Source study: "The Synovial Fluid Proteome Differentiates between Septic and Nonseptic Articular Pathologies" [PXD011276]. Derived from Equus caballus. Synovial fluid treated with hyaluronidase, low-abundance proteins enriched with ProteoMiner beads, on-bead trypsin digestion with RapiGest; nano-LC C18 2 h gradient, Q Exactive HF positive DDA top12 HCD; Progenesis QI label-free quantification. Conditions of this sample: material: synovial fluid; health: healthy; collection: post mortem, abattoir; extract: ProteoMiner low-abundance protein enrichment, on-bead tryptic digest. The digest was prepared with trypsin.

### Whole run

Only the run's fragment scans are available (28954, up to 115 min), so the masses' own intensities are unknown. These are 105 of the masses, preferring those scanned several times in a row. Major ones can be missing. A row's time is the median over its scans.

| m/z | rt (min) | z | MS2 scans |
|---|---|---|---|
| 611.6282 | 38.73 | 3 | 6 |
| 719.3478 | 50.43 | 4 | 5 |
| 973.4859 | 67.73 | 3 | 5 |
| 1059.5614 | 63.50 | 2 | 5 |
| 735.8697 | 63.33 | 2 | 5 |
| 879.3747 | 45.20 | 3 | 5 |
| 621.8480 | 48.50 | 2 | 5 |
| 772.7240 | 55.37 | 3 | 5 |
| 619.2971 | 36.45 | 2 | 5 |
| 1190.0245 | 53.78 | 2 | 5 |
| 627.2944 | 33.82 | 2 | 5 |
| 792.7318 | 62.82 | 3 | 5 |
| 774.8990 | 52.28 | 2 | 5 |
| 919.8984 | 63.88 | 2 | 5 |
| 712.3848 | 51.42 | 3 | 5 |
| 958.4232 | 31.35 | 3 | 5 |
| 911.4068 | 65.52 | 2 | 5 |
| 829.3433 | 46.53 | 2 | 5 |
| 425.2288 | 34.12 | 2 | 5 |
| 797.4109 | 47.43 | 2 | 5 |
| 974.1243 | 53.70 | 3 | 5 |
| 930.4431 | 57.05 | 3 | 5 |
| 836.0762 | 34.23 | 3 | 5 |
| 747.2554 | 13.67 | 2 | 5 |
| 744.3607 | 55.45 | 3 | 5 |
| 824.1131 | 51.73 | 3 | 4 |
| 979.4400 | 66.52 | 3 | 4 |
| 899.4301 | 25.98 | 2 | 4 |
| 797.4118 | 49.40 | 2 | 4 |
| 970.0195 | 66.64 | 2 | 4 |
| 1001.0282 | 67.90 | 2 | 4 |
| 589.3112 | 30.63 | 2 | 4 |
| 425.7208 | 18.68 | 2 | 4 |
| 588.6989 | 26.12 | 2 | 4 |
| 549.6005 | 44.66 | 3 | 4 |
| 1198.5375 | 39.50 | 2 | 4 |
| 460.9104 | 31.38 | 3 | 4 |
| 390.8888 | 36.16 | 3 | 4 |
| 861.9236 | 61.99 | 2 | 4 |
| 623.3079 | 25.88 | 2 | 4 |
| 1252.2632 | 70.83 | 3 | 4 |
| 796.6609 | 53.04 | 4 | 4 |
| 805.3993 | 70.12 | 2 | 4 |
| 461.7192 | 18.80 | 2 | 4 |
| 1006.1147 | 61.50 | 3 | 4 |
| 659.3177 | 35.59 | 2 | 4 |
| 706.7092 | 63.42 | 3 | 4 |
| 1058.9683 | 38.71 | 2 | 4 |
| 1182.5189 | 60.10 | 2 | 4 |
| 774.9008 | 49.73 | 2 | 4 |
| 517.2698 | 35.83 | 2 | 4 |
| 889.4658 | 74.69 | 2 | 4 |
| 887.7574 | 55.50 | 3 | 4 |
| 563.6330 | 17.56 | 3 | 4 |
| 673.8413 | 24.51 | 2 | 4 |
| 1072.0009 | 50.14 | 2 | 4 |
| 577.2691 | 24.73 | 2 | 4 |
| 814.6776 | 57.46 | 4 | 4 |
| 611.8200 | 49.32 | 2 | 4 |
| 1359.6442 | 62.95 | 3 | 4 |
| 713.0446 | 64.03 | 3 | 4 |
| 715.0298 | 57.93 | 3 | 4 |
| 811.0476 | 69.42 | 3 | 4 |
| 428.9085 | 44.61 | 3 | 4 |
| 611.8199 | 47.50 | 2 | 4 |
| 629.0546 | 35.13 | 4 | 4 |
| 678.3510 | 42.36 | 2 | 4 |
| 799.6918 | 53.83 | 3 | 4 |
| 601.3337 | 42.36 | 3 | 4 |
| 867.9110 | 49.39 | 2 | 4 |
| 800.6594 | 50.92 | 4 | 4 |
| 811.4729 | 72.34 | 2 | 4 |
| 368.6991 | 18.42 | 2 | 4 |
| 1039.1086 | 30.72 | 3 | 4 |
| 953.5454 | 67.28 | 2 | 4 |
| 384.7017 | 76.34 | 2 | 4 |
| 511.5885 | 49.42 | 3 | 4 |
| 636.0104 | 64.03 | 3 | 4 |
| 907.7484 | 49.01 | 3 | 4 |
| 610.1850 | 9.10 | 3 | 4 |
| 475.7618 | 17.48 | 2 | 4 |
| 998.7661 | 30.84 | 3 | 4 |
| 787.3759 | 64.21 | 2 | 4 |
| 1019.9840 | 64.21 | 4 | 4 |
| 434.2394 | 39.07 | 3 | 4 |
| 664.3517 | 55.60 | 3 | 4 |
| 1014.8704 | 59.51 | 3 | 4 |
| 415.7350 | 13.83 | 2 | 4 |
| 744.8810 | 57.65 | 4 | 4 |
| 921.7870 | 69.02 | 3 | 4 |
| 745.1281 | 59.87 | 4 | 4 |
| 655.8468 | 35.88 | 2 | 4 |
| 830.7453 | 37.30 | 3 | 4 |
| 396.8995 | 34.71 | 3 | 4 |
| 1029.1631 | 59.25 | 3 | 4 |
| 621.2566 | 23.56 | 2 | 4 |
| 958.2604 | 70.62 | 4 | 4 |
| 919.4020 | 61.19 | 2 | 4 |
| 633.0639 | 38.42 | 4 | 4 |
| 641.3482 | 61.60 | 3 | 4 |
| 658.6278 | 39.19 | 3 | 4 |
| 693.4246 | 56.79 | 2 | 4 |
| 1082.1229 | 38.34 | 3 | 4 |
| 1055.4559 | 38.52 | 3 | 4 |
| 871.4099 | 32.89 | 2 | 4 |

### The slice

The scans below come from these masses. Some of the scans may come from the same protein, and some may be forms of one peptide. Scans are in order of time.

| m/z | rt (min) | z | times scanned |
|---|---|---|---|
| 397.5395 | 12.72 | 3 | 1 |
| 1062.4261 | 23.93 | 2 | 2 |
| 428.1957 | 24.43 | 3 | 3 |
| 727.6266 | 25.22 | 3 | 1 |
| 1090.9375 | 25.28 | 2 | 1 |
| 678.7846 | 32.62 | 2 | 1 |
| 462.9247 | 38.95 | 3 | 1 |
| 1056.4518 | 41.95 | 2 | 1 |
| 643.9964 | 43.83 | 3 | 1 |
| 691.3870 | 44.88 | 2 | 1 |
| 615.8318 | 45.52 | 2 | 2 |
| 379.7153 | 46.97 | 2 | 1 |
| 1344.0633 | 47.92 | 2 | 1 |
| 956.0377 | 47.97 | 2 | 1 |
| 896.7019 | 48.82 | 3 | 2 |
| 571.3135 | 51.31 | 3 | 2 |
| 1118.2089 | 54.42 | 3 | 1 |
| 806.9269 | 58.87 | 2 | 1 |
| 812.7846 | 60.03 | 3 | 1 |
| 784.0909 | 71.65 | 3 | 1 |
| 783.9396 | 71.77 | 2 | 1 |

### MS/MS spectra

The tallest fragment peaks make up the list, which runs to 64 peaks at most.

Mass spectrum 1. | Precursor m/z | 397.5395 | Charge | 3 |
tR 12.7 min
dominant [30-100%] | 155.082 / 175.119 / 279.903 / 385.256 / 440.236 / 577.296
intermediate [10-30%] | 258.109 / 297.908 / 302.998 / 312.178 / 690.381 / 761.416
Possible sequences:
- GPSSTALHQHR	0.99
Protein: LIM domain-containing protein 1 (LIMD1, F6WZ91)
Fragment matches:
| m/z | ion |
|---|---|
| 175.119 | y1 +R |
| 312.178 | y2 +H |
| 440.236 | y3 +Q |
| 577.296 | y4 +H |
| 690.381 | y5 +L |
| 761.416 | y6 +A |
| 155.082 | b2 +GP |

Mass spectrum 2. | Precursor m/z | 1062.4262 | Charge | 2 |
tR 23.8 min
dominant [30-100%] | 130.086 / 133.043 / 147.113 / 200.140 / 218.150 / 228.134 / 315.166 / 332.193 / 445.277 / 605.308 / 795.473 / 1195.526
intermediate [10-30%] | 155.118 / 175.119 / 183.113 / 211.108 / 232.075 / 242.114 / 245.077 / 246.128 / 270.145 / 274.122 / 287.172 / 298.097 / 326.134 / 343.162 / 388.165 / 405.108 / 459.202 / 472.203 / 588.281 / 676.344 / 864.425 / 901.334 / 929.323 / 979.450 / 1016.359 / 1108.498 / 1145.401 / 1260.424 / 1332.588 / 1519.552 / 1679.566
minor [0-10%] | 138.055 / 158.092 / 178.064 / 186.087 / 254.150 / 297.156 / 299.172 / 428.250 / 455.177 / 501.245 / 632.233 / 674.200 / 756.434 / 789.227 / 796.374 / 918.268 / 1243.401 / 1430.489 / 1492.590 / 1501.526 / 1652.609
Possible sequences:
- NLDEC(cam)C(cam)HSEDSTAC(cam)LNAK	0.99
Protein: Vitamin D-binding protein (GC, F6T0P6)
Fragment matches:
| m/z | ion |
|---|---|
| 147.113 | y1 +K |
| 218.150 | y2 +A |
| 332.193 | y3 +N |
| 445.277 | y4 +L |
| 605.308 | y5 +C(cam) |
| 676.344 | y6 +A |
| 864.425 | y8 +ST |
| 979.450 | y9 +D |
| 1108.498 | y10 +E |
| 1195.526 | y11 +S |
| 1332.588 | y12 +H |
| 228.134 | b2 +NL |
| 343.162 | b3 +D |
| 472.203 | b4 +E |
| 632.233 | b5 +C(cam) |
| 929.323 | b7 +C(cam)H |
| 1016.359 | b8 +S |
| 1145.401 | b9 +E |
| 1260.424 | b10 +D |
| 1519.552 | b13 +STA |
| 1679.566 | b14 +C(cam) |
| 130.086 | y1-17 |
| 428.250 | y4-17 |
| 588.281 | y5-17 |
| 211.108 | b2-17 |
| 326.134 | b3-17 |
| 455.177 | b4-17 |
| 1243.401 | b10-17 |
| 1430.489 | b12-18 |
| 1501.526 | b13-18 |
| 200.140 | a2 |
| 315.166 | a3 |
| 901.334 | a7 |
| 158.092 | NA-28 internal |
| 186.087 | NA internal |
| 232.075 | AC(cam) internal |
| 245.077 | DE internal |
| 246.128 | C(cam)L-28 internal |
| 274.122 | C(cam)L internal |
| 298.097 | C(cam)H internal |
| 299.172 | LNA internal |
| 388.165 | C(cam)LN internal |
| 405.108 | DEC(cam) internal |
| 459.202 | AC(cam)LN internal |
| 133.043 | immonium C(cam) |

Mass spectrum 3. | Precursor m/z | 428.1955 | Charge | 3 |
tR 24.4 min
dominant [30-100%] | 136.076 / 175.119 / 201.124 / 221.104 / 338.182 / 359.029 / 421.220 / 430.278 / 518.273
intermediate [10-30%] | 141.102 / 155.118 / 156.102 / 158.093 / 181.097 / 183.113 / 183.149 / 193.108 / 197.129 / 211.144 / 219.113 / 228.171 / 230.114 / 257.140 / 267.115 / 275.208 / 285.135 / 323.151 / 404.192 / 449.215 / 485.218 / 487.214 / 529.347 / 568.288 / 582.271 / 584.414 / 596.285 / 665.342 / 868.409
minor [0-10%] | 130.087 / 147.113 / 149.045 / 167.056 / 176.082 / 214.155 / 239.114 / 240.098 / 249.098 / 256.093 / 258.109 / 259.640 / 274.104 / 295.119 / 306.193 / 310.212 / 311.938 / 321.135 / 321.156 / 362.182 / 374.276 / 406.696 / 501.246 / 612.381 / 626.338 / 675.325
Possible sequences: unidentified

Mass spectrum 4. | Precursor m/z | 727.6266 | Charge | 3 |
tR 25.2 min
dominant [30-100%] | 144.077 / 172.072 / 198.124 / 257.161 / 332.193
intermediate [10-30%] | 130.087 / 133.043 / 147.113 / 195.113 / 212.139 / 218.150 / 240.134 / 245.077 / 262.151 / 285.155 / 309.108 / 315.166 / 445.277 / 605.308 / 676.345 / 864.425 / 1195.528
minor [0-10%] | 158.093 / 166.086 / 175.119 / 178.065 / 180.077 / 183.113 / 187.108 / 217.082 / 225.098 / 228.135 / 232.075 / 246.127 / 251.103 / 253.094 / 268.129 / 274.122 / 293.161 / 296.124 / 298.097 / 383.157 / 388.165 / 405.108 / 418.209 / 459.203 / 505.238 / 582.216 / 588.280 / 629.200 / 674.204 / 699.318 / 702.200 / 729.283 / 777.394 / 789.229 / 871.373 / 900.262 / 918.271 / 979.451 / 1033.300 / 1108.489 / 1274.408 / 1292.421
Against scan 2, this peptide measures about 57.02 Da heavier. Shared peaks include that scan's y3, y4, y5, y6, y8, y9, y10 and y11. Moved by the same mass: that scan's b2 to 285.155.
Possible sequences:
- (cam)-NLDEC(cam)C(cam)HSEDSTAC(cam)LNAK	0.85
Protein: Vitamin D-binding protein (GC, F6T0P6)
Fragment matches:
| m/z | ion |
|---|---|
| 147.113 | y1 +K |
| 218.150 | y2 +A |
| 332.193 | y3 +N |
| 445.277 | y4 +L |
| 605.308 | y5 +C(cam) |
| 676.345 | y6 +A |
| 777.394 | y7 +T |
| 864.425 | y8 +S |
| 979.451 | y9 +D |
| 1108.489 | y10 +E |
| 1195.528 | y11 +S |
| 172.072 | b1 +(cam)-N |
| 285.155 | b2 +L |
| 130.087 | y1-17 |
| 315.166 | y3-17 |
| 588.280 | y5-17 |
| 268.129 | b2-17 |
| 383.157 | b3-17 |
| 144.077 | a1 |
| 257.161 | a2 |
| 217.082 | SE internal |
| 225.098 | HS internal |
| 228.135 | LN internal |
| 232.075 | AC(cam) internal |
| 245.077 | DE internal |
| 246.127 | C(cam)L-28 internal |
| 274.122 | C(cam)L internal |
| 298.097 | C(cam)H internal |
| 388.165 | C(cam)LN internal |
| 405.108 | DEC(cam) internal |
| 459.203 | AC(cam)LN internal |
| 133.043 | immonium C(cam) |

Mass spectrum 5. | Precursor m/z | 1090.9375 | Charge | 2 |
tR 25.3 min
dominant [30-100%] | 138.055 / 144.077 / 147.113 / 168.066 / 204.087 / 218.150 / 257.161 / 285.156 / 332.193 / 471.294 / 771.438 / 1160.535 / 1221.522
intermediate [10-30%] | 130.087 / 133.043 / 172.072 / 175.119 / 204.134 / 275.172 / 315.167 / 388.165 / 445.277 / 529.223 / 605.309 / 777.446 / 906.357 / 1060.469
Possible sequences:
- (cam)-NLDEC(cam)C(cam)HSEDSTAC(cam)LNAK	0.40
Protein: Vitamin D-binding protein (GC, F6T0P6), if the peptide is right
Fragment matches:
| m/z | ion |
|---|---|
| 147.113 | y1 +K |
| 218.150 | y2 +A |
| 332.193 | y3 +N |
| 445.277 | y4 +L |
| 605.309 | y5 +C(cam) |
| 172.072 | b1 +(cam)-N |
| 285.156 | b2 +L |
| 529.223 | b4 +DE |
| 130.087 | y1-17 |
| 315.167 | y3-17 |
| 144.077 | a1 |
| 257.161 | a2 |
| 388.165 | C(cam)LN internal |
| 133.043 | immonium C(cam) |

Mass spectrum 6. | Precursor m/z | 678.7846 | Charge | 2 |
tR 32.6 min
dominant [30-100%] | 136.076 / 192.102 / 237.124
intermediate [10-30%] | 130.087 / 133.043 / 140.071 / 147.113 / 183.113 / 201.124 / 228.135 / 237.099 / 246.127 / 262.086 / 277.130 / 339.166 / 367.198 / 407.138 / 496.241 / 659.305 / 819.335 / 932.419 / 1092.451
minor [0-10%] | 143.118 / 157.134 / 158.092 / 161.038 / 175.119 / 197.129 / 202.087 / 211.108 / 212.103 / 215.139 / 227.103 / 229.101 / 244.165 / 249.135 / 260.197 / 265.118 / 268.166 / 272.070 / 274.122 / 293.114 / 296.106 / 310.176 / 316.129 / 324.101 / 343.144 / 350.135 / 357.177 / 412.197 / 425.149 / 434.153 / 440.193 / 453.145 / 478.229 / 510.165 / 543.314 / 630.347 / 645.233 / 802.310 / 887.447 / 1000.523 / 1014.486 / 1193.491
Possible sequences:
- YTC(cam)IC(cam)YEGYK	0.99
Protein: Latent-transforming growth factor beta-binding protein 1 (LTBP1, F6W6E8)
Fragment matches:
| m/z | ion |
|---|---|
| 147.113 | y1 +K |
| 310.176 | y2 +Y |
| 367.198 | y3 +G |
| 496.241 | y4 +E |
| 659.305 | y5 +Y |
| 819.335 | y6 +C(cam) |
| 932.419 | y7 +I |
| 1092.451 | y8 +C(cam) |
| 1193.491 | y9 +T |
| 265.118 | b2 +YT |
| 425.149 | b3 +C(cam) |
| 130.087 | y1-17 |
| 478.229 | y4-18 |
| 802.310 | y6-17 |
| 407.138 | b3-18 |
| 237.124 | a2 |
| 246.127 | C(cam)I-28 internal |
| 262.086 | TC(cam) internal |
| 274.122 | C(cam)I internal |
| 293.114 | YE internal |
| 296.106 | C(cam)Y-28 internal |
| 324.101 | C(cam)Y internal |
| 350.135 | YEG internal |
| 434.153 | C(cam)IC(cam) internal |
| 453.145 | C(cam)YE internal |
| 510.165 | C(cam)YEG internal |
| 133.043 | immonium C(cam) |
| 136.076 | immonium Y |

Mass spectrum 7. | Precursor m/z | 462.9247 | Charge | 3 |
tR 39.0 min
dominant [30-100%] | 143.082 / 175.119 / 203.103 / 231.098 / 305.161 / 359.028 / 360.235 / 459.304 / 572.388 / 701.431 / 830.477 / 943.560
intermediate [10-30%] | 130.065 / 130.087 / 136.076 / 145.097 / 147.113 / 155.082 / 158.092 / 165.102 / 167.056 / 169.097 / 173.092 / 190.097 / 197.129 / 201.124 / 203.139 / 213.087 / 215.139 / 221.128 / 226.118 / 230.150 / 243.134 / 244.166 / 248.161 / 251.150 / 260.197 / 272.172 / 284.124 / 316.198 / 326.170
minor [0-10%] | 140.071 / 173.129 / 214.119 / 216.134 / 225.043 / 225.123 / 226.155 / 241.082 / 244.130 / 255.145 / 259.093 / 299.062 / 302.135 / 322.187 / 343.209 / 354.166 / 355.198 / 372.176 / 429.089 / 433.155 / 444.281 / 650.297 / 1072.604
Possible sequences:
- AAATELEELVGKR	0.99
Protein: Vitamin D-binding protein (GC, F6T0P6)
Fragment matches:
| m/z | ion |
|---|---|
| 175.119 | y1 +R |
| 360.235 | y3 +GK |
| 459.304 | y4 +V |
| 572.388 | y5 +L |
| 701.431 | y6 +E |
| 830.477 | y7 +E |
| 943.560 | y8 +L |
| 1072.604 | y9 +E |
| 143.082 | b2 +AA |
| 214.119 | b3 +A |
| 158.092 | y1-17 |
| 343.209 | y3-17 |
| 226.118 | AAT-18 internal |
| 244.130 | AAT internal |
| 284.124 | ATE-18 internal |
| 302.135 | ATE internal |
| 354.166 | ELE-18 internal |
| 372.176 | ELE internal |

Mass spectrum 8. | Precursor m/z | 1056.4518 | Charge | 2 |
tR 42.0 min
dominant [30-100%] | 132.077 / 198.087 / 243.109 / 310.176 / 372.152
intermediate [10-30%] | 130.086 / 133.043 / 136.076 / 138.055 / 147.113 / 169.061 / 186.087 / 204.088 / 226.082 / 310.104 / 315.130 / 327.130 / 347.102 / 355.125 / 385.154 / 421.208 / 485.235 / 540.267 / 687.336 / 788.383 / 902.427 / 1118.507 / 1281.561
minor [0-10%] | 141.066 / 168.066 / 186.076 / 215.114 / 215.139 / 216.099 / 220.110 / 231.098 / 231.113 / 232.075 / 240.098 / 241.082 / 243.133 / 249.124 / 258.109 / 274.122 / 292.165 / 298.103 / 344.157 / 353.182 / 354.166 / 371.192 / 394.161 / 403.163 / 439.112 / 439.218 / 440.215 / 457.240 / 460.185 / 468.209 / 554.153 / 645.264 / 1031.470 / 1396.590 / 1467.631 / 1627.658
Possible sequences:
- (cam)-GQELC(cam)ADYSENTFTEYK	0.65
Protein: Vitamin D-binding protein (GC, F6T0P6), if the peptide is right
Fragment matches:
| m/z | ion |
|---|---|
| 147.113 | y1 +K |
| 310.176 | y2 +Y |
| 439.218 | y3 +E |
| 540.267 | y4 +T |
| 687.336 | y5 +F |
| 788.383 | y6 +T |
| 902.427 | y7 +N |
| 1031.470 | y8 +E |
| 1118.507 | y9 +S |
| 1281.561 | y10 +Y |
| 1396.590 | y11 +D |
| 1467.631 | y12 +A |
| 1627.658 | y13 +C(cam) |
| 243.109 | b2 +(cam)-GQ |
| 372.152 | b3 +E |
| 485.235 | b4 +L |
| 645.264 | b5 +C(cam) |
| 130.086 | y1-17 |
| 292.165 | y2-18 |
| 421.208 | y3-18 |
| 226.082 | b2-17 |
| 355.125 | b3-17 |
| 468.209 | b4-17 |
| 215.114 | a2 |
| 344.157 | a3 |
| 457.240 | a4 |
| 198.087 | NT-18 internal |
| 215.139 | EL-28 internal |
| 216.099 | NT internal |
| 231.098 | TE internal |
| 231.113 | TF-18 internal |
| 232.075 | C(cam)A internal |
| 240.098 | QE-18 internal |
| 243.133 | EL internal |
| 249.124 | TF internal |
| 258.109 | QE internal |
| 274.122 | LC(cam) internal |
| 347.102 | C(cam)AD internal |
| 353.182 | QEL-18 internal |
| 371.192 | QEL internal |
| 385.154 | ELC(cam)-18 internal |
| 394.161 | TEY internal |
| 403.163 | ELC(cam) internal |
| 460.185 | LC(cam)AD internal |
| 133.043 | immonium C(cam) |
| 136.076 | immonium Y |

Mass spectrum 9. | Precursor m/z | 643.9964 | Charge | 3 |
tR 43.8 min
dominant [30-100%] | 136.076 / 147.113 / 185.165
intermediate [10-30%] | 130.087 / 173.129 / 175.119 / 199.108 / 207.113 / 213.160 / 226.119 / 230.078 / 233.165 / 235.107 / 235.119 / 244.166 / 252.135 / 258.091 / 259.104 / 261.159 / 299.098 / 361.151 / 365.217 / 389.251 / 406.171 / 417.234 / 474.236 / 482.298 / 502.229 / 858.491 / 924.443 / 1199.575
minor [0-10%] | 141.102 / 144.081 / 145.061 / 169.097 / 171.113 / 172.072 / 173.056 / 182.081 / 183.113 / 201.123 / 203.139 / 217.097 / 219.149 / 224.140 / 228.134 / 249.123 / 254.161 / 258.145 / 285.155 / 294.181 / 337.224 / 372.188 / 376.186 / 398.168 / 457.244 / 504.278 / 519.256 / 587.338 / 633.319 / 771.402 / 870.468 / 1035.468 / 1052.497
Possible sequences:
- IVFSGNLFQYQEDNKK	0.99
Protein: Protein Niban 2 (NIBAN2, A0A9L0TT21)
Fragment matches:
| m/z | ion |
|---|---|
| 147.113 | y1 +K |
| 389.251 | y3 +NK |
| 633.319 | y5 +ED |
| 924.443 | y7 +YQ |
| 1052.497 | y8 +Q |
| 1199.575 | y9 +F |
| 213.160 | b2 +IV |
| 504.278 | b5 +FSG |
| 130.087 | y1-17 |
| 372.188 | y6-18(2+) |
| 1035.468 | y8-17 |
| 185.165 | a2 |
| 259.104 | SGN internal |
| 285.155 | GNL internal |
| 406.171 | FSGN internal |
| 136.076 | immonium Y |

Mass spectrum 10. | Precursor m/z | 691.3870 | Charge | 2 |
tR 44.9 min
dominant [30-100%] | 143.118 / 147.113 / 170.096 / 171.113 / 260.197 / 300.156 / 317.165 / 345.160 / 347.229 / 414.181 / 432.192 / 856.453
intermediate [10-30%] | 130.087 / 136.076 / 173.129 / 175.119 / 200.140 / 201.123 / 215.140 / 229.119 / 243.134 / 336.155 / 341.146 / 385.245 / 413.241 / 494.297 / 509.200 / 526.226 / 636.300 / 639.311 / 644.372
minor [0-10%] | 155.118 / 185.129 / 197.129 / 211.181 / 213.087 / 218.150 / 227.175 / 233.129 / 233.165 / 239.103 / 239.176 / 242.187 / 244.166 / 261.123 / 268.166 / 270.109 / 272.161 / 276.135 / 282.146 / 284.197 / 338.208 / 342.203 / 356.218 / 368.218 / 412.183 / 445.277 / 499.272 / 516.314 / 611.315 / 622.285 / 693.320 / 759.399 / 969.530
Possible sequences:
- AVELLPDGAANLAK	0.99
Protein: Coiled-coil domain-containing protein 22 (CCDC22, A0A9L0RIZ7)
Fragment matches:
| m/z | ion |
|---|---|
| 147.113 | y1 +K |
| 218.150 | y2 +A |
| 445.277 | y4 +NL |
| 516.314 | y5 +A |
| 644.372 | y7 +GA |
| 759.399 | y8 +D |
| 856.453 | y9 +P |
| 969.530 | y10 +L |
| 171.113 | b2 +AV |
| 300.156 | b3 +E |
| 413.241 | b4 +L |
| 130.087 | y1-17 |
| 200.140 | y2-18 |
| 201.123 | y2-17 |
| 282.146 | b3-18 |
| 143.118 | a2 |
| 272.161 | a3 |
| 385.245 | a4 |
| 270.109 | PDG internal |
| 338.208 | ELL-18 internal |
| 341.146 | PDGA internal |
| 342.203 | VEL internal |
| 356.218 | ELL internal |
| 412.183 | PDGAA internal |
| 526.226 | PDGAAN internal |

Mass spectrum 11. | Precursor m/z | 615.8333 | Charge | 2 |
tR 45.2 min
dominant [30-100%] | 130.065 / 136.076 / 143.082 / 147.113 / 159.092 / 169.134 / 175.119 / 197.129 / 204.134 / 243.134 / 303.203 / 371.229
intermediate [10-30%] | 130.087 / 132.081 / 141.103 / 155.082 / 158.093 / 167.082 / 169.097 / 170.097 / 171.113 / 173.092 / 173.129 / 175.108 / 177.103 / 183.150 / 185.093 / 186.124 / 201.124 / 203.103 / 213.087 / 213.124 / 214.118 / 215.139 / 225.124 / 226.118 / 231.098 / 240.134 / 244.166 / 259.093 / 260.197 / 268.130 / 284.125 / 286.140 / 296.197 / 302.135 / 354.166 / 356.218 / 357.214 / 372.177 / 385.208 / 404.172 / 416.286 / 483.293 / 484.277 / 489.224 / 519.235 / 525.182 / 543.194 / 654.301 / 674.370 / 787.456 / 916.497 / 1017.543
Relative to scan 7, the neutral mass is about 156.10 Da lighter. Recurring here: that scan's b2 and b3. Moved by the same mass: scan 7's y3 to 204.134 (y2 here), y4 to 303.203 (y3 here), y5 to 416.286 (y4 here), y7 to 674.370 (y6 here), y8 to 787.456 (y7 here).
Possible sequences:
- AAATELEELVGK	0.99
Protein: Vitamin D-binding protein (GC, F6T0P6)
Fragment matches:
| m/z | ion |
|---|---|
| 147.113 | y1 +K |
| 204.134 | y2 +G |
| 303.203 | y3 +V |
| 416.286 | y4 +L |
| 674.370 | y6 +EE |
| 787.456 | y7 +L |
| 916.497 | y8 +E |
| 1017.543 | y9 +T |
| 143.082 | b2 +AA |
| 214.118 | b3 +A |
| 130.087 | y1-17 |
| 186.124 | a3 |
| 284.125 | ATE-18 internal |
| 302.135 | ATE internal |
| 354.166 | ELE-18 internal |
| 372.177 | ELE internal |

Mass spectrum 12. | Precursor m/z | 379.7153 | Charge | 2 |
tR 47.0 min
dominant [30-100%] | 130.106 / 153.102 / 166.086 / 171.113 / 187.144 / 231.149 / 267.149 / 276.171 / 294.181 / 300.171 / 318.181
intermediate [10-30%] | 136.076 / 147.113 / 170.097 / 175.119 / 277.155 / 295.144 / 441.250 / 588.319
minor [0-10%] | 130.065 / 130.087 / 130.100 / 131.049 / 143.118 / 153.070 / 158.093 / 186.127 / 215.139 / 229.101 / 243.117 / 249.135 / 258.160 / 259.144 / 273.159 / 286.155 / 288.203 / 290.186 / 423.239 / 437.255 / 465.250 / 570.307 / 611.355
Possible sequences: not identified

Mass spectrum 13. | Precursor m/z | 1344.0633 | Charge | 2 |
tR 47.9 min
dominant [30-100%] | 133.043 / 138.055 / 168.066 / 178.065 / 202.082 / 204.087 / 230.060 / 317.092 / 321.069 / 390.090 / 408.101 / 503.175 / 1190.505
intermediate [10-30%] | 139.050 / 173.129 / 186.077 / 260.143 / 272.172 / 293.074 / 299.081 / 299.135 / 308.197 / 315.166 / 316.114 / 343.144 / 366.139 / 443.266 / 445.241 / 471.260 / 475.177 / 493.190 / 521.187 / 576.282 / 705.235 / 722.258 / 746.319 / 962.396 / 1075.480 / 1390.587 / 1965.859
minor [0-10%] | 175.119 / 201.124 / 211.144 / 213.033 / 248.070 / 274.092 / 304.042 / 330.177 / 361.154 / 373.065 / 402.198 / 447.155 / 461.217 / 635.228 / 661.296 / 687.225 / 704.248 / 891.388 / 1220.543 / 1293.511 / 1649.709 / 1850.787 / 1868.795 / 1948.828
Possible sequences:
- C(cam)C(cam)SINSPPLYC(cam)DSEIDAEMKNSP	0.90
Protein: Vitamin D-binding protein (GC, F6T0P6)
Fragment matches:
| m/z | ion |
|---|---|
| 445.241 | y4 |
| 576.282 | y5 +M |
| 891.388 | y8 +DAE |
| 1220.543 | y11 +SEI |
| 1868.795 | y16 |
| 1965.859 | y17 +P |
| 321.069 | b2 +C(cam)C(cam) |
| 408.101 | b3 +S |
| 521.187 | b4 +I |
| 635.228 | b5 +N |
| 722.258 | b6 +S |
| 299.135 | y3-18 |
| 1850.787 | y16-18 |
| 1948.828 | y17-17 |
| 390.090 | b3-18 |
| 503.175 | b4-18 |
| 704.248 | b6-18 |
| 705.235 | b6-17 |
| 133.043 | a1 |
| 293.074 | a2 |
| 493.190 | a4 |
| 173.129 | SI-28 internal |
| 201.124 | SI internal |
| 202.082 | NS internal |
| 211.144 | PL internal |
| 230.060 | C(cam)S-18 internal |
| 248.070 | C(cam)S internal |
| 260.143 | MK internal |
| 308.197 | PPL internal |
| 315.166 | SIN internal |
| 316.114 | DAE internal |
| 330.177 | KNS internal |
| 343.144 | C(cam)SI-18 internal |
| 361.154 | C(cam)SI internal |
| 402.198 | SINS internal |
| 447.155 | DAEM internal |
| 461.217 | MKNS internal |
| 471.260 | PPLY internal |
| 746.319 | PPLYC(cam)D internal |

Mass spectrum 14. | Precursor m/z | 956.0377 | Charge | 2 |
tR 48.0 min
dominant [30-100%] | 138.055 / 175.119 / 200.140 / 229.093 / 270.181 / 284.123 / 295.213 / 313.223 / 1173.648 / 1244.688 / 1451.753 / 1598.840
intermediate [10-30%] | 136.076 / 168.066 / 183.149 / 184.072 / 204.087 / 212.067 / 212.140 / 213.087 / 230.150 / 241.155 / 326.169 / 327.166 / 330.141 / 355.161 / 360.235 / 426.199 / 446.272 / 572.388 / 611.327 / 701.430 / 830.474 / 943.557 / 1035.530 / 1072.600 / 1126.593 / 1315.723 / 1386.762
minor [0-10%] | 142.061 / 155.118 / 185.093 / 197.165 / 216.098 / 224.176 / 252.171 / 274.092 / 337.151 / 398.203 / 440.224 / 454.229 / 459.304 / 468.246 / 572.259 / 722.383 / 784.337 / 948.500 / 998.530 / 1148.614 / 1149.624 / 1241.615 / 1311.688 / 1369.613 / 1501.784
Relative to scan 7, this peptide measures about 524.31 Da heavier. The peaks in common include scan 7's y1, y3, y4, y5, y6, y7, y8 and y9.
Possible sequences:
- AKLPDAAATELEELVGKR	0.90
Protein: Vitamin D-binding protein (GC, F6T0P6)
Fragment matches:
| m/z | ion |
|---|---|
| 175.119 | y1 +R |
| 360.235 | y3 +GK |
| 459.304 | y4 +V |
| 572.388 | y5 +L |
| 701.430 | y6 +E |
| 830.474 | y7 +E |
| 943.557 | y8 +L |
| 1072.600 | y9 +E |
| 1173.648 | y10 +T |
| 1244.688 | y11 +A |
| 1315.723 | y12 +A |
| 1386.762 | y13 +A |
| 1501.784 | y14 +D |
| 1598.840 | y15 +P |
| 200.140 | b2 +AK |
| 313.223 | b3 +L |
| 295.213 | b3-18 |
| 185.093 | PD-28 internal |
| 213.087 | PD internal |
| 270.181 | LVG internal |
| 284.123 | PDA internal |
| 326.169 | LPD internal |
| 355.161 | PDAA internal |
| 426.199 | PDAAA internal |
Likely co-fragmented peptide: NWRDPDQTEGLGLAYLSSHIAHVER, 3+, precursor 955.48. Ions: b4 572.259, y5 611.327, b6 784.337, y8 948.500, y9 1035.530, y10 1148.614, y11 1311.688, b12 1369.613

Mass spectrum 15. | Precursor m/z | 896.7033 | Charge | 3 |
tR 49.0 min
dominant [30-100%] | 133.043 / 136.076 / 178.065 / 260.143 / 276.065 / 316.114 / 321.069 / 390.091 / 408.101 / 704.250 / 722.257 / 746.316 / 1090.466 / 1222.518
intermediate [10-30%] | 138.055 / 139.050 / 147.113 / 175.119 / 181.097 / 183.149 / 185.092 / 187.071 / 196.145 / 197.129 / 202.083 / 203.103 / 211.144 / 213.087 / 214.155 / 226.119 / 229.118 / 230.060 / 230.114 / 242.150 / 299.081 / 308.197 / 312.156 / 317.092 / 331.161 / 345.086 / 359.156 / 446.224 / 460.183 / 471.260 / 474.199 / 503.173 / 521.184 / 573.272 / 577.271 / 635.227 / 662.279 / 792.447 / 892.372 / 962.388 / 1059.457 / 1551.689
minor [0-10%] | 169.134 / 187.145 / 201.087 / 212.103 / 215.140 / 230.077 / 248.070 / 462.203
Compared with scan 13, this peptide measures about 0.98 Da heavier. Shared peaks include that scan's b2, b3, b4, b5 and b6. Shifted by that mass: scan 13's y4 to 446.224, y5 to 577.271, y8 to 892.372.
Possible sequences:
- C(cam)C(cam)SINSPPLYC(cam)DSEIDAEMKN(deam)SP	0.90
Protein: Vitamin D-binding protein (GC, F6T0P6)
Fragment matches:
| m/z | ion |
|---|---|
| 203.103 | y2 +SP |
| 446.224 | y4 +KN(deam) |
| 577.271 | y5 +M |
| 892.372 | y8 +DAE |
| 321.069 | b2 +C(cam)C(cam) |
| 408.101 | b3 +S |
| 521.184 | b4 +I |
| 635.227 | b5 +N |
| 722.257 | b6 +S |
| 185.092 | y2-18 |
| 390.091 | b3-18 |
| 503.173 | b4-18 |
| 704.250 | b6-18 |
| 133.043 | a1 |
| 308.197 | PPL internal |
| 316.114 | DAE internal |
| 331.161 | KN(deam)S internal |
| 462.203 | MKN(deam)S internal |
| 471.260 | PPLY internal |
| 746.316 | PPLYC(cam)D internal |
| 136.076 | immonium Y |

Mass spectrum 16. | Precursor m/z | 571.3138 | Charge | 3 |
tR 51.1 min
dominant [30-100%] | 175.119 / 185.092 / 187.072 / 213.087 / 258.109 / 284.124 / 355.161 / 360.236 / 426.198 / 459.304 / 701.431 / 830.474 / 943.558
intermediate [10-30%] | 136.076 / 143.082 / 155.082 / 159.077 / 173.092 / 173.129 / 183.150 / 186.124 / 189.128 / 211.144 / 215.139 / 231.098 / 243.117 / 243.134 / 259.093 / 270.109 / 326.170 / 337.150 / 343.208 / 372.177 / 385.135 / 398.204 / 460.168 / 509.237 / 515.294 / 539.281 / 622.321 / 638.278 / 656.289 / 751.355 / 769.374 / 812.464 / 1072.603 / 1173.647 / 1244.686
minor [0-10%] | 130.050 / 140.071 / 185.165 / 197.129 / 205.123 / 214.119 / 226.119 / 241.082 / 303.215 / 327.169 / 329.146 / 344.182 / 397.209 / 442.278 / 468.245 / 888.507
Compared with scan 14, the neutral mass is about 199.14 Da lighter. The peaks in common include scan 14's y3, y4, y6, y7, y8, y9, y10 and y11.
Possible sequences:
- LPDAAATELEELVGKR	0.99
Protein: Vitamin D-binding protein (GC, F6T0P6)
Fragment matches:
| m/z | ion |
|---|---|
| 175.119 | y1 +R |
| 303.215 | y2 +K |
| 360.236 | y3 +G |
| 459.304 | y4 +V |
| 701.431 | y6 +EL |
| 830.474 | y7 +E |
| 943.558 | y8 +L |
| 1072.603 | y9 +E |
| 1173.647 | y10 +T |
| 1244.686 | y11 +A |
| 211.144 | b2 +LP |
| 326.170 | b3 +D |
| 397.209 | b4 +A |
| 468.245 | b5 +A |
| 539.281 | b6 +A |
| 769.374 | b8 +TE |
| 343.208 | y3-17 |
| 442.278 | y4-17 |
| 812.464 | y7-18 |
| 622.321 | b7-18 |
| 183.150 | a2 |
| 143.082 | AA internal |
| 155.082 | AT-18 internal |
| 159.077 | DA-28 internal |
| 173.092 | AT internal |
| 185.092 | PD-28 internal |
| 186.124 | GK internal |
| 187.072 | DA internal |
| 213.087 | PD internal |
| 214.119 | AAA internal |
| 215.139 | EL-28 internal |
| 231.098 | TE internal |
| 241.082 | EE-18 internal |
| 243.134 | EL internal |
| 258.109 | DAA internal |
| 259.093 | EE internal |
| 284.124 | PDA internal |
| 329.146 | DAAA internal |
| 344.182 | TEL internal |
| 355.161 | PDAA internal |
| 372.177 | ELE internal |
| 426.198 | PDAAA internal |

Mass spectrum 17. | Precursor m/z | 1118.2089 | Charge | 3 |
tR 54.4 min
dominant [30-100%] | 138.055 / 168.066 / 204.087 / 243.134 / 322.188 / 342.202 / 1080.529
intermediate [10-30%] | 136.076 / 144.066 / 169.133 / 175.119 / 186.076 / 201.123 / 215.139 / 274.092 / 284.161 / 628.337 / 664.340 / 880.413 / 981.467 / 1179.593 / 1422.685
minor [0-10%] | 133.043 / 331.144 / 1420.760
Possible sequences:
- LEVLGC(cam)PVSPVHSYYTQNEVVTTDNLDFR	0.90
Protein: Adipocyte enhancer-binding protein 1 (AEBP1, F7C2Y5)
Fragment matches:
| m/z | ion |
|---|---|
| 175.119 | y1 +R |
| 322.188 | y2 +F |
| 664.340 | y5 +NLD |
| 880.413 | y7 +TD |
| 981.467 | y8 +T |
| 1080.529 | y9 +V |
| 1179.593 | y10 +V |
| 1422.685 | y12 +NE |
| 243.134 | b2 +LE |
| 342.202 | b3 +V |
| 215.139 | a2 |
| 201.123 | VT internal |
| 284.161 | PVS internal |
| 331.144 | LGC(cam) internal |
| 133.043 | immonium C(cam) |
| 136.076 | immonium Y |

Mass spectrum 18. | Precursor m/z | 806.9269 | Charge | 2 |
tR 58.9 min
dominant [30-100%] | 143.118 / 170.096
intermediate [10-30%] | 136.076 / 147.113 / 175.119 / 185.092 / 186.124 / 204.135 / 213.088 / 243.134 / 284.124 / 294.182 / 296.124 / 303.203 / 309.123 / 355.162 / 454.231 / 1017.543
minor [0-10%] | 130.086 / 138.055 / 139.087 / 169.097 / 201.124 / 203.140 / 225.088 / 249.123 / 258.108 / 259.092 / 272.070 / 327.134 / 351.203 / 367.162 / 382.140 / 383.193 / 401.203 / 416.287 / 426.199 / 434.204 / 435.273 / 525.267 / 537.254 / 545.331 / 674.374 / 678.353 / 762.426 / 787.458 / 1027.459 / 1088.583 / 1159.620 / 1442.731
Against scan 11, this peptide measures about 382.19 Da heavier. Shared peaks include that scan's y1, y2, y3, y4, y6, y7 and y9. Shifted by that mass: that scan's b2 to 525.267 (b5 here).
Possible sequences:
- (cam)-LPDAAATELEELVGK	0.90
Protein: Vitamin D-binding protein (GC, F6T0P6)
Fragment matches:
| m/z | ion |
|---|---|
| 147.113 | y1 +K |
| 204.135 | y2 +G |
| 303.203 | y3 +V |
| 416.287 | y4 +L |
| 545.331 | y5 +E |
| 674.374 | y6 +E |
| 787.458 | y7 +L |
| 1017.543 | y9 +TE |
| 1088.583 | y10 +A |
| 1159.620 | y11 +A |
| 1442.731 | y14 +PDA |
| 383.193 | b3 +(cam)-LPD |
| 454.231 | b4 +A |
| 525.267 | b5 +A |
| 130.086 | y1-17 |
| 186.124 | y2-18 |
| 143.118 | a1 |
| 185.092 | PD-28 internal |
| 213.088 | PD internal |
| 243.134 | EL internal |
| 258.108 | DAA internal |
| 259.092 | EE internal |
| 284.124 | PDA internal |
| 355.162 | PDAA internal |
| 426.199 | PDAAA internal |

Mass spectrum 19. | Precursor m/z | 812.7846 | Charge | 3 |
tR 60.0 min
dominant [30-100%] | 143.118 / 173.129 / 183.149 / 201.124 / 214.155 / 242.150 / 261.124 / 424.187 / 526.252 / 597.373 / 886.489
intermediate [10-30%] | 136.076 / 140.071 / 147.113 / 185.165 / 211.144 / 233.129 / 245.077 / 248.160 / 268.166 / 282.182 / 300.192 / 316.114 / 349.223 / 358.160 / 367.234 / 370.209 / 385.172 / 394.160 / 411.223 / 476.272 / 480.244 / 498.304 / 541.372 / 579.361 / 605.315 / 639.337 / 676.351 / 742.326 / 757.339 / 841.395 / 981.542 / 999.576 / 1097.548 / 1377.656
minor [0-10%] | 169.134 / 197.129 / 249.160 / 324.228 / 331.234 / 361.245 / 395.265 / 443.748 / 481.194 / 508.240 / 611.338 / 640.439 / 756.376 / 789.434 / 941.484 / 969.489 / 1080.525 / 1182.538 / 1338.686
Possible sequences:
- ATHLGAGYGLLSDAELQVVPIIAK	0.45
Protein: Thyroid hormone receptor interactor 10 (TRIP10, A0A3Q2HU88), if the peptide is right
Fragment matches:
| m/z | ion |
|---|---|
| 147.113 | y1 +K |
| 331.234 | y3 +IA |
| 541.372 | y5 +PI |
| 640.439 | y6 +V |
| 941.484 | b10 |
| 201.124 | y2-17 |
| 136.076 | immonium Y |

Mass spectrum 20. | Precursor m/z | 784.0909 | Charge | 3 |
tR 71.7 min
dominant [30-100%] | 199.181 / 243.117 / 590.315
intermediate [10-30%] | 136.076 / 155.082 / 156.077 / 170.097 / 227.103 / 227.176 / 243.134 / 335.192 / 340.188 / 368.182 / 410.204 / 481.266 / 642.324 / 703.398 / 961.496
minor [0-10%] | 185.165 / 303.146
Possible sequences:
- ILTSLDQYLELVGNSLPGTTSK via the M+1 peak	0.60
Protein: Protein Niban 2 (NIBAN2, A0A9L0TT21), if the peptide is right
Fragment matches:
| m/z | ion |
|---|---|
| 335.192 | y3 +TSK |
| 590.315 | y6 +PGT |
| 703.398 | y7 +L |
| 961.496 | y10 +GNS |
| 227.176 | b2 +IL |
| 199.181 | a2 |
| 155.082 | PG internal |
| 243.134 | LE internal |
| 136.076 | immonium Y |

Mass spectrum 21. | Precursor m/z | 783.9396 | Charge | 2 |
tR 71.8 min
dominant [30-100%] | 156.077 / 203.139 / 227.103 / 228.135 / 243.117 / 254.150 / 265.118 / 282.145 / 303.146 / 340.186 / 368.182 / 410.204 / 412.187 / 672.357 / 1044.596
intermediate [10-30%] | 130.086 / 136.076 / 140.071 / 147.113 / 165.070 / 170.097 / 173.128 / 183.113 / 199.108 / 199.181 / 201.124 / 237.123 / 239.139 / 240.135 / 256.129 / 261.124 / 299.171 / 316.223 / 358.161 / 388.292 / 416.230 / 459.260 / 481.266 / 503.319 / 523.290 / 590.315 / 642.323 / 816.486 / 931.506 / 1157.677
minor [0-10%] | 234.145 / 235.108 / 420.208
Possible sequences:
- (pyro)-QAVQILDELADKLK	0.99
Protein: Endophilin-A2 (SH3GL1, A0A3Q2H1S2)
Fragment matches:
| m/z | ion |
|---|---|
| 147.113 | y1 +K |
| 388.292 | y3 +KL |
| 503.319 | y4 +D |
| 816.486 | y7 +ELA |
| 931.506 | y8 +D |
| 1044.596 | y9 +L |
| 1157.677 | y10 +I |
| 282.145 | b3 +(pyro)-QAV |
| 410.204 | b4 +Q |
| 523.290 | b5 +I |
| 130.086 | y1-17 |
| 265.118 | b3-17 |
| 254.150 | a3 |
| 299.171 | AVQ internal |
| 358.161 | LDE internal |

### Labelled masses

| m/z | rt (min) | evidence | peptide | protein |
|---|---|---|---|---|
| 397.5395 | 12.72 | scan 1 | GPSSTALHQHR | LIMD1 |
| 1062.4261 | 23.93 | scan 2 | NLDEC(cam)C(cam)HSEDSTAC(cam)LNAK | Vitamin D-binding protein (F6T0P6) |
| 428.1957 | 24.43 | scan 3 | unknown | - |
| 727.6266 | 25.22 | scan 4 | (cam)-NLDEC(cam)C(cam)HSEDSTAC(cam)LNAK | Vitamin D-binding protein (F6T0P6) |
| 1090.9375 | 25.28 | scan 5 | (cam)-NLDEC(cam)C(cam)HSEDSTAC(cam)LNAK (only a guess) | Vitamin D-binding protein (F6T0P6), if the peptide is right |
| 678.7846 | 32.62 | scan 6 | YTC(cam)IC(cam)YEGYK | LTBP1 |
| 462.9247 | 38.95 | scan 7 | AAATELEELVGKR | Vitamin D-binding protein (F6T0P6) |
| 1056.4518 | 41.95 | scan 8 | (cam)-GQELC(cam)ADYSENTFTEYK (uncertain) | Vitamin D-binding protein (F6T0P6), if the peptide is right |
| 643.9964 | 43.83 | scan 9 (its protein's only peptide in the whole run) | IVFSGNLFQYQEDNKK | NIBAN2 (rests on one peptide) |
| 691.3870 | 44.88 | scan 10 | AVELLPDGAANLAK | CCDC22 |
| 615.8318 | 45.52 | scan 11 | AAATELEELVGK | Vitamin D-binding protein (F6T0P6) |
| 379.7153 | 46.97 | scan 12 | unknown | - |
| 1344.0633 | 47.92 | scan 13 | C(cam)C(cam)SINSPPLYC(cam)DSEIDAEMKNSP | Vitamin D-binding protein (F6T0P6) |
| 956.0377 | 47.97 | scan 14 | AKLPDAAATELEELVGKR | Vitamin D-binding protein (F6T0P6) |
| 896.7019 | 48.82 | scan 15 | C(cam)C(cam)SINSPPLYC(cam)DSEIDAEMKN(deam)SP | Vitamin D-binding protein (F6T0P6) |
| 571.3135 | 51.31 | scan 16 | LPDAAATELEELVGKR | Vitamin D-binding protein (F6T0P6) |
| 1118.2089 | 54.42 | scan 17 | LEVLGC(cam)PVSPVHSYYTQNEVVTTDNLDFR | AEBP1 |
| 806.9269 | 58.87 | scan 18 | (cam)-LPDAAATELEELVGK | Vitamin D-binding protein (F6T0P6) |
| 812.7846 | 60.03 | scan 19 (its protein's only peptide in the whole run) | ATHLGAGYGLLSDAELQVVPIIAK (only a guess) | TRIP10, if the peptide is right (rests on one peptide) |
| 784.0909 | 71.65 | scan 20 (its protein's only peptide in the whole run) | ILTSLDQYLELVGNSLPGTTSK via the M+1 peak (uncertain) | NIBAN2, if the peptide is right (rests on one peptide) |
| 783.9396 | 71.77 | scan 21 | (pyro)-QAVQILDELADKLK | SH3GL1 |

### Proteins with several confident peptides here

- Scans 2, 4, 7, 11, 13, 14, 15, 16 and 18: 7 peptides of Vitamin D-binding protein (GC, F6T0P6). These scans cover residues 385-402, 442-459 and 466-488 of its 488 residues. Scans 5 and 8 may belong here too.